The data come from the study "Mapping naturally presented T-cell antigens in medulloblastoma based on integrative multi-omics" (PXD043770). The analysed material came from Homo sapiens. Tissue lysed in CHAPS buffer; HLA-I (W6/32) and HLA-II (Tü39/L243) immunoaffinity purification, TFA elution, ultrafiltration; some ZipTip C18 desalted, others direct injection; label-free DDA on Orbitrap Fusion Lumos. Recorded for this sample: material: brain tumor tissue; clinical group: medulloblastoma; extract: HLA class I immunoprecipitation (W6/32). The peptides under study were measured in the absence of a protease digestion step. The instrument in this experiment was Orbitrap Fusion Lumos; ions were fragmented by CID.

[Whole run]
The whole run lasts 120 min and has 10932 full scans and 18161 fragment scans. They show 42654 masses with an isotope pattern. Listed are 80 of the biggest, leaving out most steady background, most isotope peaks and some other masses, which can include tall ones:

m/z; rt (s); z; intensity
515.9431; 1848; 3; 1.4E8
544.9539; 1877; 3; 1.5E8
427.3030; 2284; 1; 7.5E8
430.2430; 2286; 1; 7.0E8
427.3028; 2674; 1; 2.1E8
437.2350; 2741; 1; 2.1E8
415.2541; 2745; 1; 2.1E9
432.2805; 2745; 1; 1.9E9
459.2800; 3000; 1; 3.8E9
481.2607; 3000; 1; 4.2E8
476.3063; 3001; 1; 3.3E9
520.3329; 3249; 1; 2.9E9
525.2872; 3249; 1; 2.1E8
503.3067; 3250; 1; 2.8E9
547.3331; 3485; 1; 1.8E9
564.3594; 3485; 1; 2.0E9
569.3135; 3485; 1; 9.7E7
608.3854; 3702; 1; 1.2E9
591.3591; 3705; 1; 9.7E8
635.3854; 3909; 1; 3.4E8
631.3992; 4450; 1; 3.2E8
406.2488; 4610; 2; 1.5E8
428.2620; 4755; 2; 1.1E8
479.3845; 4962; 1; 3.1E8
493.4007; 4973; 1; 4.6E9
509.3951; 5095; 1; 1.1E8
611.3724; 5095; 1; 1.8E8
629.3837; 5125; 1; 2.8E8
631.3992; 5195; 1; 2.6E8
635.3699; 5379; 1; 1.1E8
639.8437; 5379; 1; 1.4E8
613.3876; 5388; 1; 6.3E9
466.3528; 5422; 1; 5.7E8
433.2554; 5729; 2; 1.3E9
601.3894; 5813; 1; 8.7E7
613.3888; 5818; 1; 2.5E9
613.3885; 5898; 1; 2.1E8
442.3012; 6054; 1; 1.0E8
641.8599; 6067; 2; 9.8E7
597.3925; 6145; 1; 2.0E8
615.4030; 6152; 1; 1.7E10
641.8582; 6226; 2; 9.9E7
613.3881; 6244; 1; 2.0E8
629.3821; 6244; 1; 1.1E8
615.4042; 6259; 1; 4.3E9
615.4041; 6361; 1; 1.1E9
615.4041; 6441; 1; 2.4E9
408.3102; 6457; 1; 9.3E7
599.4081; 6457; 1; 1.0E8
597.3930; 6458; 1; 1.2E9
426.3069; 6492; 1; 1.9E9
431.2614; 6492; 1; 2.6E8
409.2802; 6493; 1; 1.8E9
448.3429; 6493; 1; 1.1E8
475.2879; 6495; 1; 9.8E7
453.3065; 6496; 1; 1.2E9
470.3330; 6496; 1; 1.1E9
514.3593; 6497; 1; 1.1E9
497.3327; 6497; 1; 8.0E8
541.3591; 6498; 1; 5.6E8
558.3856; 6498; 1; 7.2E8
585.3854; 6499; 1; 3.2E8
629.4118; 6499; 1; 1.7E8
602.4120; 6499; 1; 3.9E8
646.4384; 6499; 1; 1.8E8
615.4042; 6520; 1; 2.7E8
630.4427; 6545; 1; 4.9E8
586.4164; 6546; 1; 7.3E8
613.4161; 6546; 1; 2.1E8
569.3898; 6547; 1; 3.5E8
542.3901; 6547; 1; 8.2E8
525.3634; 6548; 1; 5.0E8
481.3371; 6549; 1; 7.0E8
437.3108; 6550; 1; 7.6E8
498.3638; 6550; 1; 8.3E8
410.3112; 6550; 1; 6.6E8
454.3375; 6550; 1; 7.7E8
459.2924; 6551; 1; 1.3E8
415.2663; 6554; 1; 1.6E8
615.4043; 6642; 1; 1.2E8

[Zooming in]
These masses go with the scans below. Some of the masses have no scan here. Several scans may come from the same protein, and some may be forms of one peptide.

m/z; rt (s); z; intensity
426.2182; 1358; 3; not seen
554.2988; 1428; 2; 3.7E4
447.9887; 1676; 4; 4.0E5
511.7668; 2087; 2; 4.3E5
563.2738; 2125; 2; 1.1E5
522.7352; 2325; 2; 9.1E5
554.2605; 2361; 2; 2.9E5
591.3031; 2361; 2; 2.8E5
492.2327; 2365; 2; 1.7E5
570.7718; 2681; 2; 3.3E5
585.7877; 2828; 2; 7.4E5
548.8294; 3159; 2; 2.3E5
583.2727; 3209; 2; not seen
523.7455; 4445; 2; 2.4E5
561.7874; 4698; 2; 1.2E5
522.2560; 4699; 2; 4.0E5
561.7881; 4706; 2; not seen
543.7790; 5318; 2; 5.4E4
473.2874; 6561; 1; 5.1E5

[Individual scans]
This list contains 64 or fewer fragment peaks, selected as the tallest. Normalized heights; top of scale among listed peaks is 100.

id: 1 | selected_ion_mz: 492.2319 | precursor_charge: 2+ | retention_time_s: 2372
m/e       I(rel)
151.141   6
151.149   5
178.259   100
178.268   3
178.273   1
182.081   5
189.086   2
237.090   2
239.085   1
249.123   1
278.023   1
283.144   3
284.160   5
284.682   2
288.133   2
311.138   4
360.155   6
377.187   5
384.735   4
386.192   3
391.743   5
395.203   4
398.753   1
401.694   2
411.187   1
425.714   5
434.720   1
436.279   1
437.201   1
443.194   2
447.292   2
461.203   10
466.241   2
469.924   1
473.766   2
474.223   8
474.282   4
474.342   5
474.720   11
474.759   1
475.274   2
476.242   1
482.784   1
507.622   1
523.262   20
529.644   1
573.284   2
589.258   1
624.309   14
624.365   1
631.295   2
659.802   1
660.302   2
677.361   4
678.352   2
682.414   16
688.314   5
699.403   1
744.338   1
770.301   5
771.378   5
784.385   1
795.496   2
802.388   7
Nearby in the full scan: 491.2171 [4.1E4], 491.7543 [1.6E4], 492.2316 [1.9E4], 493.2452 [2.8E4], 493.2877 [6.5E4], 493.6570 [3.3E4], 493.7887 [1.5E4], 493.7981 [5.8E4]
Assignment: DPFTGAGRY, 99%
From: Phospholipase A-2-activating protein (PLAA, Q9Y263)
Identified fragments:
| m/z | ion |
|---|---|
| 523.262 | y5 |
| 624.309 | y6 |
| 461.203 | b4 |
| 802.388 | b8 |
| 360.155 | b3 |
| 425.714 | y8-H2O^2+ |
| 771.378 | y7 |
| 377.187 | y7-H2O^2+ |
| 182.081 | y1 |
| 395.203 | y3 |
| 386.192 | y7^2+ |
| 466.241 | y4 |
| 443.194 | b4-H2O |
| 401.694 | b8^2+ |
| 434.720 | y8^2+ |
| 589.258 | b6 |

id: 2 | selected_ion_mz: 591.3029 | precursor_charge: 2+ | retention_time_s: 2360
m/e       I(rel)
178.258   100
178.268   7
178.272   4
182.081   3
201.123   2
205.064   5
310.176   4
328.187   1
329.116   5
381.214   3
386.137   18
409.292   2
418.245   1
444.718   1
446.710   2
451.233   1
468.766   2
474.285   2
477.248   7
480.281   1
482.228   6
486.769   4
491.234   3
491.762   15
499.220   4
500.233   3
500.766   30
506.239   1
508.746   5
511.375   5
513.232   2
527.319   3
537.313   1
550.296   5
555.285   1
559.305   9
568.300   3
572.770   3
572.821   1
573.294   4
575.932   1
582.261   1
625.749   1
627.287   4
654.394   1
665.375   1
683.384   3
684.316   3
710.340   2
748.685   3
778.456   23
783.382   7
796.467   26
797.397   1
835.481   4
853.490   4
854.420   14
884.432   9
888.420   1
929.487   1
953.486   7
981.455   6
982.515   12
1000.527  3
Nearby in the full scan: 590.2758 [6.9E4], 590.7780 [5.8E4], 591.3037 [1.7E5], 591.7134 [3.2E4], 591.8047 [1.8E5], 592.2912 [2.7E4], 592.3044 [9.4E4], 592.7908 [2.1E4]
Assignment: EVVARQLGM[Oxidation]Y, 99%
From: Excitatory amino acid transporter 2 (SLC1A2, P43004)
Identified fragments:
| m/z | ion |
|---|---|
| 500.766 | b9^2+ |
| 796.467 | b7 |
| 778.456 | b7-H2O |
| 386.137 | y3 |
| 491.762 | b9-H2O^2+ |
| 854.420 | y7 |
| 982.515 | b9-H2O |
| 559.305 | prec-CH4SO^2+ |
| 953.486 | y8 |
| 783.382 | y6 |
| 477.248 | y8^2+ |
| 329.116 | y2 |
| 205.064 | internal-GM[Oxidation] |
| 835.481 | b8-H2O |
| 853.490 | b8 |
| 627.287 | y5 |
| 310.176 | b3-H2O |
| 499.220 | y4 |
| 182.081 | y1 |
| 381.214 | b4-H2O |
| 683.384 | b6 |
| 1000.527 | b9 |
| 201.123 | a2 |
| 665.375 | b6-H2O |
| 537.313 | b5-H2O |
| 328.187 | b3 |
| 418.245 | b8-H2O^2+ |

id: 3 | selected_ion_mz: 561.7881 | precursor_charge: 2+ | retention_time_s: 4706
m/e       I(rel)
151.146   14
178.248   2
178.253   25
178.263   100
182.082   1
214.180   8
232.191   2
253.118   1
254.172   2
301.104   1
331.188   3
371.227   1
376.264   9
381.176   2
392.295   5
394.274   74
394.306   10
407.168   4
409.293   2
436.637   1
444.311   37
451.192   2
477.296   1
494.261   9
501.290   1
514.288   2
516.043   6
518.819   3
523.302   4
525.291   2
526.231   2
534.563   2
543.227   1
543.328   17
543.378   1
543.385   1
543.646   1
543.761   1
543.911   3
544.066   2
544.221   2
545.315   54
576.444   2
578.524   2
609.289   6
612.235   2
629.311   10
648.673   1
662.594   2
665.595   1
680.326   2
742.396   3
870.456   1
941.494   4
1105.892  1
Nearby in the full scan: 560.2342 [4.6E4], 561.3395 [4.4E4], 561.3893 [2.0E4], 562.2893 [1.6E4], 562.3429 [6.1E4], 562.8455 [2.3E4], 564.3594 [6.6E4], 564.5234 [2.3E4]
Assignment: ESILADLQAY, 90%
From: CYFIP-related Rac1 interactor A (CYRIA, Q9H0Q0)
Identified fragments:
| m/z | ion |
|---|---|
| 629.311 | b6 |
| 494.261 | y4 |
| 609.289 | y5 |
| 941.494 | b9 |
| 742.396 | b7 |
| 680.326 | y6 |
| 514.288 | b5 |
| 381.176 | y3 |
| 253.118 | y2 |
| 870.456 | b8 |
| 182.082 | y1 |

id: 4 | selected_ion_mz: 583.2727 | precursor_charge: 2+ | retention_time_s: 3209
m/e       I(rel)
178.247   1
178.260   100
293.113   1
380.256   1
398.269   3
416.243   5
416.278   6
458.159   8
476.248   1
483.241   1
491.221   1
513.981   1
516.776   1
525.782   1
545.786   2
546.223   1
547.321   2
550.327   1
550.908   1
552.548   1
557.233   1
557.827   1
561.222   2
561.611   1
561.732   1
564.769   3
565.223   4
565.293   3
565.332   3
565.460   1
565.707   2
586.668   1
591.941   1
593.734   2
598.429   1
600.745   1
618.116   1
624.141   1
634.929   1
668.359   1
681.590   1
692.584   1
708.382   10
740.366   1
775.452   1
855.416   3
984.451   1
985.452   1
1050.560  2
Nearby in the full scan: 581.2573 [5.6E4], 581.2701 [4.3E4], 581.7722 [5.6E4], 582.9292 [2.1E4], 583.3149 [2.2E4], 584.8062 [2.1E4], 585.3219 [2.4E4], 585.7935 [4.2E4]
Assignment: HTAWLVM[Oxidation]EY, 60%
From: Serine/threonine-protein kinase TAO1 (TAOK1, Q7L7X3) (or a close relative), if the peptide is right
Identified fragments:
| m/z | ion |
|---|---|
| 708.382 | b6 |
| 458.159 | y3 |
| 855.416 | b7 |
| 293.113 | y2-H2O |
| 985.452 | b8 isotope |
| 557.233 | y4 |
| 984.451 | b8 |

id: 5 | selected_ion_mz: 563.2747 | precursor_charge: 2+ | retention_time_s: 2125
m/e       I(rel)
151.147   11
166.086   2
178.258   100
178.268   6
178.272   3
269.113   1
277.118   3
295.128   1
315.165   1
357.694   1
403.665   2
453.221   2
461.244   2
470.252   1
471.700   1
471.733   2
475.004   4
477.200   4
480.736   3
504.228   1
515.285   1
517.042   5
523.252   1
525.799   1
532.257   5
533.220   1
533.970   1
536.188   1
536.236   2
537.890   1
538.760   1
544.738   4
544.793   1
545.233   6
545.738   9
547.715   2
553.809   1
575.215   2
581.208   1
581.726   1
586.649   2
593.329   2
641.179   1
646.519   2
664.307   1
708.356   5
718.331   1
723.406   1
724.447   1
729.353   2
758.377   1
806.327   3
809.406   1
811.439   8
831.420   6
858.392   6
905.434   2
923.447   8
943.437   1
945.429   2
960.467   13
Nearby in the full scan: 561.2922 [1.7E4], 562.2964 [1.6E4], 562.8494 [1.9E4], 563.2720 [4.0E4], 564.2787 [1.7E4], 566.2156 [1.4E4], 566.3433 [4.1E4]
Assignment: TTNTDGKIEF, 99%
From: Gamma-glutamyl hydrolase (GGH, Q92820)
Identified fragments:
| m/z | ion |
|---|---|
| 960.467 | b9 |
| 923.447 | y8 |
| 831.420 | b8 |
| 708.356 | y6 |
| 277.118 | y2-H2O |
| 480.736 | b9^2+ |
| 471.733 | b9-H2O^2+ |
| 453.221 | y8-H2O^2+ |
| 905.434 | y8-H2O |
| 166.086 | y1 |
| 593.329 | y5 |
| 943.437 | b9-NH3 |
| 718.331 | b7 |
| 533.220 | b5 |
| 809.406 | y7 |
| 295.128 | y2 |

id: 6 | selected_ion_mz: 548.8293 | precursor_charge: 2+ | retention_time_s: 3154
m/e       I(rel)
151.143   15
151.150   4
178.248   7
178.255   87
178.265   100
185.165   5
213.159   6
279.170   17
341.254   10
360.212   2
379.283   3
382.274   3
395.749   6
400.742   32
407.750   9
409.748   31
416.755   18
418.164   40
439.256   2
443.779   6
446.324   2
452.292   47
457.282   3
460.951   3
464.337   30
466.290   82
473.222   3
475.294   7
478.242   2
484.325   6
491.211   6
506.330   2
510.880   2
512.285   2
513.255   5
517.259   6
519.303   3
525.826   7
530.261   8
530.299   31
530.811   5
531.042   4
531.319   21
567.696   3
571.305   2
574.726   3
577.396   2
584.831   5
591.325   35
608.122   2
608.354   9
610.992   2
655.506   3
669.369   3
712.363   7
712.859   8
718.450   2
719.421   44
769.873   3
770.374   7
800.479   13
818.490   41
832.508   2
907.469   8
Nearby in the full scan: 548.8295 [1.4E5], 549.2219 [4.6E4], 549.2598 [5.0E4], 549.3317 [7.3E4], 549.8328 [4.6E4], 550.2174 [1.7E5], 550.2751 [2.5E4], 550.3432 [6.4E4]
Assignment: GRYTIKVLF, 98%
From: Filamin-B (FLNB, O75369)
Identified fragments:
| m/z | ion |
|---|---|
| 466.290 | b8^2+ |
| 719.421 | b6 |
| 818.490 | b7 |
| 591.325 | b5 |
| 400.742 | b7-H2O^2+ |
| 409.748 | b7^2+ |
| 279.170 | y2 |
| 800.479 | b7-H2O |
| 341.254 | internal-IKV |
| 457.282 | b8-H2O^2+ |
| 478.242 | b4 |
| 506.330 | y4 |
| 360.212 | b6^2+ |

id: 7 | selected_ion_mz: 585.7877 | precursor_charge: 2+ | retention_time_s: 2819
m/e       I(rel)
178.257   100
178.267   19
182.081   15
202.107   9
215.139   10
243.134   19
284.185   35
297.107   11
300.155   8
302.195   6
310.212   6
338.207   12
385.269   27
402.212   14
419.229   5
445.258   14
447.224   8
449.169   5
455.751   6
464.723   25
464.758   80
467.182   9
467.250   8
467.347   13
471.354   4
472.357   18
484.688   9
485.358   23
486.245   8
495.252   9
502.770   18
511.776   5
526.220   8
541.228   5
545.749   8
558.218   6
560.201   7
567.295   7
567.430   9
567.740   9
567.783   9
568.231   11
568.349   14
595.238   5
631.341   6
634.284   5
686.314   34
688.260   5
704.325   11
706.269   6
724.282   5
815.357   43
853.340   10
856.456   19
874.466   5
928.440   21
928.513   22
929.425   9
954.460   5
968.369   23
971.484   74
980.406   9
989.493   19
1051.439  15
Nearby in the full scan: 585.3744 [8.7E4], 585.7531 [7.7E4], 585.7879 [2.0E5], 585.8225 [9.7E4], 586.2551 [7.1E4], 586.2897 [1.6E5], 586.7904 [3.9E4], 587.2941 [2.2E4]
Assignment: EIIEKNFDY, 99%
From: Complex I assembly factor TMEM126B, mitochondrial (TMEM126B, Q8IUX1)
Identified fragments:
| m/z | ion |
|---|---|
| 971.484 | b8-H2O |
| 815.357 | y6 |
| 686.314 | y5 |
| 464.723 | y7^2+ |
| 928.440 | y7 |
| 989.493 | b8 |
| 243.134 | b2 |
| 856.456 | b7-H2O |
| 182.081 | y1 |
| 338.207 | b3-H2O |
| 297.107 | y2 |
| 215.139 | a2 |
| 495.252 | b8^2+ |
| 467.250 | b4-H2O |
| 486.245 | b8-H2O^2+ |
| 558.218 | y4 |
| 874.466 | b7 |
Further peaks fit a co-eluting peptide: ALDFEQEM[Oxidation]AT, 2+, precursor 585.75. Ions: b3 300.155, b4 447.224, y4 467.182, y5 595.238, b6 704.325, y6 724.282, b8 980.406, b9 1051.439

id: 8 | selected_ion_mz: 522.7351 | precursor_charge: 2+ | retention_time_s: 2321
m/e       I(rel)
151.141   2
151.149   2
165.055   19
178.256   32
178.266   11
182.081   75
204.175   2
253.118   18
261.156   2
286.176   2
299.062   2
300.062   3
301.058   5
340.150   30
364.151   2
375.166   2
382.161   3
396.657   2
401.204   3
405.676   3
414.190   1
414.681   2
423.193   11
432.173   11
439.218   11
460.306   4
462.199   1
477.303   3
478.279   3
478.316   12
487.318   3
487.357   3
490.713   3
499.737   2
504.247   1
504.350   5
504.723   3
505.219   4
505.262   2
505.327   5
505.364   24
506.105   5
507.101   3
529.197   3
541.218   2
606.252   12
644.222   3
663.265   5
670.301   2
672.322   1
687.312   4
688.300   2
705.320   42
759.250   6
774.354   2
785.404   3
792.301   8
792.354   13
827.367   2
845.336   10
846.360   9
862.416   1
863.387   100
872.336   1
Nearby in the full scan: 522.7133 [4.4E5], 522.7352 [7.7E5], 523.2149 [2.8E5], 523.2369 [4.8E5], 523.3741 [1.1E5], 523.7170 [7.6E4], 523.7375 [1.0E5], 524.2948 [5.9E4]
Assignment: YPNSGSVSAY, 95%
From: Filamin-B (FLNB, O75369)
Identified fragments:
| m/z | ion |
|---|---|
| 863.387 | b9 |
| 182.081 | y1 |
| 705.320 | b7 |
| 340.150 | y3 |
| 253.118 | y2 |
| 792.354 | b8 |
| 606.252 | b6 |
| 439.218 | y4 |
| 846.360 | b9-NH3 |
| 687.312 | b7-H2O |
| 670.301 | y7 |
| 688.300 | b7-NH3 |
| 375.166 | b3 |
| 462.199 | b4 |
Further peaks fit a co-eluting peptide: TAIDDM[Oxidation]EAY, 2+, precursor 522.71. Ions: b3 286.176, y3 382.161, b4 401.204, y4 529.197, y5 644.222, b6 663.265, y6 759.250, y7 872.336

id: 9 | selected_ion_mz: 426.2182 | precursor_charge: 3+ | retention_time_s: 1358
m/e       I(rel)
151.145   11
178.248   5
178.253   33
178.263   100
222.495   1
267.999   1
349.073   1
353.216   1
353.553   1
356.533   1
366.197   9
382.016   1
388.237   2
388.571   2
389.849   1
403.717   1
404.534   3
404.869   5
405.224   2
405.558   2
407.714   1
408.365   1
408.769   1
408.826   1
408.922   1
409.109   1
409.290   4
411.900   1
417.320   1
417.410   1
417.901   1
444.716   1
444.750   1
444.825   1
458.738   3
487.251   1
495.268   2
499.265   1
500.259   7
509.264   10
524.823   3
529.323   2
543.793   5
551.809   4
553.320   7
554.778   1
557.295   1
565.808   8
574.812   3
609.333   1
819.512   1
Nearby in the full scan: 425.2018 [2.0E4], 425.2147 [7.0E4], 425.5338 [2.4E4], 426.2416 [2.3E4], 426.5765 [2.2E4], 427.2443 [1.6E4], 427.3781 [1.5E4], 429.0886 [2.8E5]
Assignment: unidentified

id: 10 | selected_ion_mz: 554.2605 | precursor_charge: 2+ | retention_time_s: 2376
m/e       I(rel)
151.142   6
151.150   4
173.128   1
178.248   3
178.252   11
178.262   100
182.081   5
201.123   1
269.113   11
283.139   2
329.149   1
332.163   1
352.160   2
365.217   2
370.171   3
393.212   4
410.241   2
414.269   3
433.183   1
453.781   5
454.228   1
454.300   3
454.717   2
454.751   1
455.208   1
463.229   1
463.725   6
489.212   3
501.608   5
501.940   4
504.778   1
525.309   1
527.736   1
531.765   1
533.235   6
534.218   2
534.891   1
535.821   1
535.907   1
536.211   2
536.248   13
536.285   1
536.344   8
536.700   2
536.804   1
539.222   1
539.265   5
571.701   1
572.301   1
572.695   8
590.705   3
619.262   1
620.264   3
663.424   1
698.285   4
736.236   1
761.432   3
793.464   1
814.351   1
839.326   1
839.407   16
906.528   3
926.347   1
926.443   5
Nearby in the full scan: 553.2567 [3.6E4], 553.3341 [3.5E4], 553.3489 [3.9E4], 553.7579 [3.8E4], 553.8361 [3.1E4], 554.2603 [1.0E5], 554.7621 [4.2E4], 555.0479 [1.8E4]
Assignment: QPAIM[Oxidation]PGQSY, 90%
From: Heterogeneous nuclear ribonucleoprotein L (HNRNPL, P14866)
Identified fragments:
| m/z | ion |
|---|---|
| 839.407 | b8 |
| 269.113 | y2 |
| 533.235 | y5-H2O |
| 182.081 | y1 |
| 539.265 | b5-H2O |
| 926.443 | b9 |
| 698.285 | y6 |
| 393.212 | b4-NH3 |
| 370.171 | internal-PGQS |
| 283.139 | internal-PGQ |
| 410.241 | b4 |
| 534.218 | y5-NH3 |
| 332.163 | internal-AIM[Oxidation] |

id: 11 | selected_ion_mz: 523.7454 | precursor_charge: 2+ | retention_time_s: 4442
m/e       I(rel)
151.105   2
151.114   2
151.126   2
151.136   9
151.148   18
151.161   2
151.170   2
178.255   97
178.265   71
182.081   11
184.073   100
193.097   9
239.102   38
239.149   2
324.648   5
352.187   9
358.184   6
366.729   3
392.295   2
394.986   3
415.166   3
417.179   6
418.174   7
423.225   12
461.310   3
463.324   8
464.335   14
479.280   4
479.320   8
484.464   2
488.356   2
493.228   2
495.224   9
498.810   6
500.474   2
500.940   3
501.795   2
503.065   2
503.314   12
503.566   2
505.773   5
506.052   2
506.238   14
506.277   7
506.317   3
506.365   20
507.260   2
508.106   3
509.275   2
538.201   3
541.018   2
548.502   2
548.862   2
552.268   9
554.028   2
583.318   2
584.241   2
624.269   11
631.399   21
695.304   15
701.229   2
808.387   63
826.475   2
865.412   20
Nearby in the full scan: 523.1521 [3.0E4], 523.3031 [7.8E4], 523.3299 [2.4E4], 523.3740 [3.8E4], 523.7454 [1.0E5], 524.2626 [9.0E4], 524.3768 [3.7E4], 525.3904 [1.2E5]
Assignment: FAFEEAIGY, 99%
From: Phosphopentomutase (PGM2, Q96G03)
Identified fragments:
| m/z | ion |
|---|---|
| 808.387 | b7 |
| 239.102 | y2 |
| 865.412 | b8 |
| 695.304 | b6 |
| 423.225 | y4 |
| 182.081 | y1 |
| 624.269 | b5 |
| 552.268 | y5 |
| 495.224 | b4 |
| 352.187 | y3 |

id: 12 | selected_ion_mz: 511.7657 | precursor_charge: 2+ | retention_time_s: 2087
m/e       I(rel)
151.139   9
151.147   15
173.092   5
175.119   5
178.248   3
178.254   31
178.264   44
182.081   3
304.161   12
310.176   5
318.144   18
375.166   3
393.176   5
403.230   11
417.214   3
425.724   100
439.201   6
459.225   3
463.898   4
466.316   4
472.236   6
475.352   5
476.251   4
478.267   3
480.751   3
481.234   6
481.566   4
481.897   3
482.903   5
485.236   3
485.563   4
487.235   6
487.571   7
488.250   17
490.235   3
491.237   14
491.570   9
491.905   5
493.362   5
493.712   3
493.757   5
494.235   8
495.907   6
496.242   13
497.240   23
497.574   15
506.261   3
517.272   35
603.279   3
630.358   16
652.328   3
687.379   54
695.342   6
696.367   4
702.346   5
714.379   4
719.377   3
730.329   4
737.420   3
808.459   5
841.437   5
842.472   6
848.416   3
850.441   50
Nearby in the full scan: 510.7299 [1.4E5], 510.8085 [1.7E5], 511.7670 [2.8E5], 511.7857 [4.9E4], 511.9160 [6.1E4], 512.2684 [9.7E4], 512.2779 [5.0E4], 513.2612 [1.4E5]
Assignment: ATYGLNVER, 99%
From: Arf-GAP with GTPase, ANK repeat and PH domain-containing protein 1 (AGAP1, Q9UPQ3) (or a close relative)
Identified fragments:
| m/z | ion |
|---|---|
| 425.724 | y7^2+ |
| 687.379 | y6 |
| 850.441 | y7 |
| 517.272 | y4 |
| 318.144 | b3-H2O |
| 488.250 | b5-H2O |
| 630.358 | y5 |
| 304.161 | y2 |
| 403.230 | y3 |
| 393.176 | b4 |
| 173.092 | b2 |
| 175.119 | y1 |
| 702.346 | b7-NH3 |
| 476.251 | y8^2+ |
| 478.267 | a5 |
| 603.279 | b6-NH3 |
| 506.261 | b5 |
| 848.416 | b8 |
| 375.166 | b4-H2O |
| 417.214 | y7-NH3^2+ |
| 719.377 | b7 |

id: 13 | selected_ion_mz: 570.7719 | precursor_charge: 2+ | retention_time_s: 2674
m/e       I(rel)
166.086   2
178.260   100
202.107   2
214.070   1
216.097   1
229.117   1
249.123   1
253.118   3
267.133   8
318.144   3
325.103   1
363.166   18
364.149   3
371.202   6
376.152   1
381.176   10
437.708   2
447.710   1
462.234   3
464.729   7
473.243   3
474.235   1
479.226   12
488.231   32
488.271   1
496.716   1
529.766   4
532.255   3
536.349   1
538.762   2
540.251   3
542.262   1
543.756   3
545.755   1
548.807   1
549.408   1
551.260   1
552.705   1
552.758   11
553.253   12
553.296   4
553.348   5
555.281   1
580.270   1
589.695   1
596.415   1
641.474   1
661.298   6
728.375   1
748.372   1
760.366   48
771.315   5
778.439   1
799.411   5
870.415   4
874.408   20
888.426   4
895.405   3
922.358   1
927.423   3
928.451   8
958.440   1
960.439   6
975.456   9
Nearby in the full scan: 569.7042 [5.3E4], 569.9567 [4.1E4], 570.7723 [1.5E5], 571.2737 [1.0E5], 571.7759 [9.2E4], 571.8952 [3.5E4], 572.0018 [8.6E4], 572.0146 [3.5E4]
Assignment: DLM[Oxidation]REVNTF, 99%
From: Deoxyguanosine kinase, mitochondrial (DGUOK, Q16854)
Identified fragments:
| m/z | ion |
|---|---|
| 760.366 | b6 |
| 488.231 | b8^2+ |
| 874.408 | b7 |
| 363.166 | y3-H2O |
| 479.226 | b8-H2O^2+ |
| 381.176 | y3 |
| 975.456 | b8 |
| 267.133 | y2 |
| 661.298 | b5 |
| 532.255 | b4 |
| 364.149 | y3-NH3 |
| 462.234 | y4-H2O |
| 895.405 | y7-NH3 |
| 166.086 | y1 |
| 437.708 | b7^2+ |
| 216.097 | internal-NT |
| 249.123 | y2-H2O |
| 229.117 | b2 |
| 447.710 | y7-H2O^2+ |
| 958.440 | b8-NH3 |
| 376.152 | b3 |

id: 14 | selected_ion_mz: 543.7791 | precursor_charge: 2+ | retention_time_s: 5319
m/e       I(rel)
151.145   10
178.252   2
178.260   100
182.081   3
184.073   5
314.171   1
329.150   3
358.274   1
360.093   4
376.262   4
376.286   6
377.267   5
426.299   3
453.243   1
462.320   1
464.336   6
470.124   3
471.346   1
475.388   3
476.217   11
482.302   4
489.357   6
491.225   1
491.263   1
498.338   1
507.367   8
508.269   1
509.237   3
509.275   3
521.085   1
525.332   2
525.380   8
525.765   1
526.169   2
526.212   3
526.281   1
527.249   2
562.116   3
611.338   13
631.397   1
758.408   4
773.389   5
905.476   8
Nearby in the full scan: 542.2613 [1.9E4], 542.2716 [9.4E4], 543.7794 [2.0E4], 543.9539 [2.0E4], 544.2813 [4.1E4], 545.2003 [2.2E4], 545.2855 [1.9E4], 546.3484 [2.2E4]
Assignment: ELAPSIFFY, 99%
From: ER membrane protein complex subunit 1 (EMC1, Q8N766)
Identified fragments:
| m/z | ion |
|---|---|
| 611.338 | b6 |
| 476.217 | y3 |
| 905.476 | b8 |
| 773.389 | y6 |
| 758.408 | b7 |
| 182.081 | y1 |
| 329.150 | y2 |
| 314.171 | b3 |

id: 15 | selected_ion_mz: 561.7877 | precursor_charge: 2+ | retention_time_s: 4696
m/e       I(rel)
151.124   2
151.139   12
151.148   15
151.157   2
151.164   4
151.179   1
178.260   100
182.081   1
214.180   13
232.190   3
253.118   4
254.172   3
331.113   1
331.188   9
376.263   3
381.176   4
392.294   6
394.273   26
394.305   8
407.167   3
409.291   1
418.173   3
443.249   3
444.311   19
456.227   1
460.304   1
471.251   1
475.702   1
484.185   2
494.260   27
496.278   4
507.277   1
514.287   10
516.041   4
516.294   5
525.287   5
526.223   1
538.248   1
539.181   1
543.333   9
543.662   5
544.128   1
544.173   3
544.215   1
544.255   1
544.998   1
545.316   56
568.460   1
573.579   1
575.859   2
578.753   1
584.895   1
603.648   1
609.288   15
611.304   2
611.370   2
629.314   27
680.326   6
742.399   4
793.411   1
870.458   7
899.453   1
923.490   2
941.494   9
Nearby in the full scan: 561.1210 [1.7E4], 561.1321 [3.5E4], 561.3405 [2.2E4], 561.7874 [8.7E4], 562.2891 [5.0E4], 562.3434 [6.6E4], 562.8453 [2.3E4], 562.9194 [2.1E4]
Same precursor as scan 3 and at about the same time. Shared peaks include scan 3's b8, b9, y1, y2, y3, y4, y5 and y6.
Assignment: ESILADLQAY, 99%
From: CYFIP-related Rac1 interactor A (CYRIA, Q9H0Q0)
Identified fragments:
| m/z | ion |
|---|---|
| 494.260 | y4 |
| 629.314 | b6 |
| 609.288 | y5 |
| 514.287 | b5 |
| 941.494 | b9 |
| 870.458 | b8 |
| 680.326 | y6 |
| 496.278 | b5-H2O |
| 253.118 | y2 |
| 742.399 | b7 |
| 381.176 | y3 |
| 443.249 | b4 |
| 611.304 | b6-H2O |
| 923.490 | b9-H2O |
| 793.411 | y7 |
| 182.081 | y1 |

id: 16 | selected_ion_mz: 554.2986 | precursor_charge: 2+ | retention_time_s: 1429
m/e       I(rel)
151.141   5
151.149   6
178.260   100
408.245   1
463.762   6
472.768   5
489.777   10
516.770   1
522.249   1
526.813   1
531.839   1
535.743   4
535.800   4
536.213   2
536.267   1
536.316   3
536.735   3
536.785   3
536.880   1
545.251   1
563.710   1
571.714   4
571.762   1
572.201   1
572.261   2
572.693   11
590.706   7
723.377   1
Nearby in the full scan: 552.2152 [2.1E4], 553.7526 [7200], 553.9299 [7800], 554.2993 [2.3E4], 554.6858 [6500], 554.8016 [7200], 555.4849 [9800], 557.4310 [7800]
Assignment: no reliable match

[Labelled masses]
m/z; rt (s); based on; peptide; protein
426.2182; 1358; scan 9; unassigned; -
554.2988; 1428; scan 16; unassigned; -
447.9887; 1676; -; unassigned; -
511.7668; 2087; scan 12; ATYGLNVER; AGAP1 (or a close relative)
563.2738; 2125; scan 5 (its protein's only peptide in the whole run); TTNTDGKIEF; GGH (rests on one peptide)
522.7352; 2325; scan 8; YPNSGSVSAY; FLNB
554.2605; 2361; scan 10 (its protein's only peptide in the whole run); QPAIM[Oxidation]PGQSY; HNRNPL (rests on one peptide)
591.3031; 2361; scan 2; EVVARQLGM[Oxidation]Y; SLC1A2
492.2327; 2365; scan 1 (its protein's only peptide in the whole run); DPFTGAGRY; PLAA (rests on one peptide)
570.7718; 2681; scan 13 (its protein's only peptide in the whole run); DLM[Oxidation]REVNTF; DGUOK (rests on one peptide)
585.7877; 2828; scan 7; EIIEKNFDY; TMEM126B
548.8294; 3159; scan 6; GRYTIKVLF; FLNB
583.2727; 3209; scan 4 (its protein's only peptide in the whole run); HTAWLVM[Oxidation]EY (uncertain); TAOK1 (or a close relative), if the peptide is right (rests on one peptide)
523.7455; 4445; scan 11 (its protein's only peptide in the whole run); FAFEEAIGY; PGM2 (rests on one peptide)
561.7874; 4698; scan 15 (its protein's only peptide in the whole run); ESILADLQAY; CYRIA (rests on one peptide)
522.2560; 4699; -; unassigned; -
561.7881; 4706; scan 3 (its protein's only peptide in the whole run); ESILADLQAY; CYRIA (rests on one peptide)
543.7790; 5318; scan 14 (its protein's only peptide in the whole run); ELAPSIFFY; EMC1 (rests on one peptide)
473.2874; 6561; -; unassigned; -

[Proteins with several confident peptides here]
- Scans 6 and 8: 2 peptides of Filamin-B (FLNB, O75369). These scans cover residues 817-825 and 1818-1827 of its 2602 residues.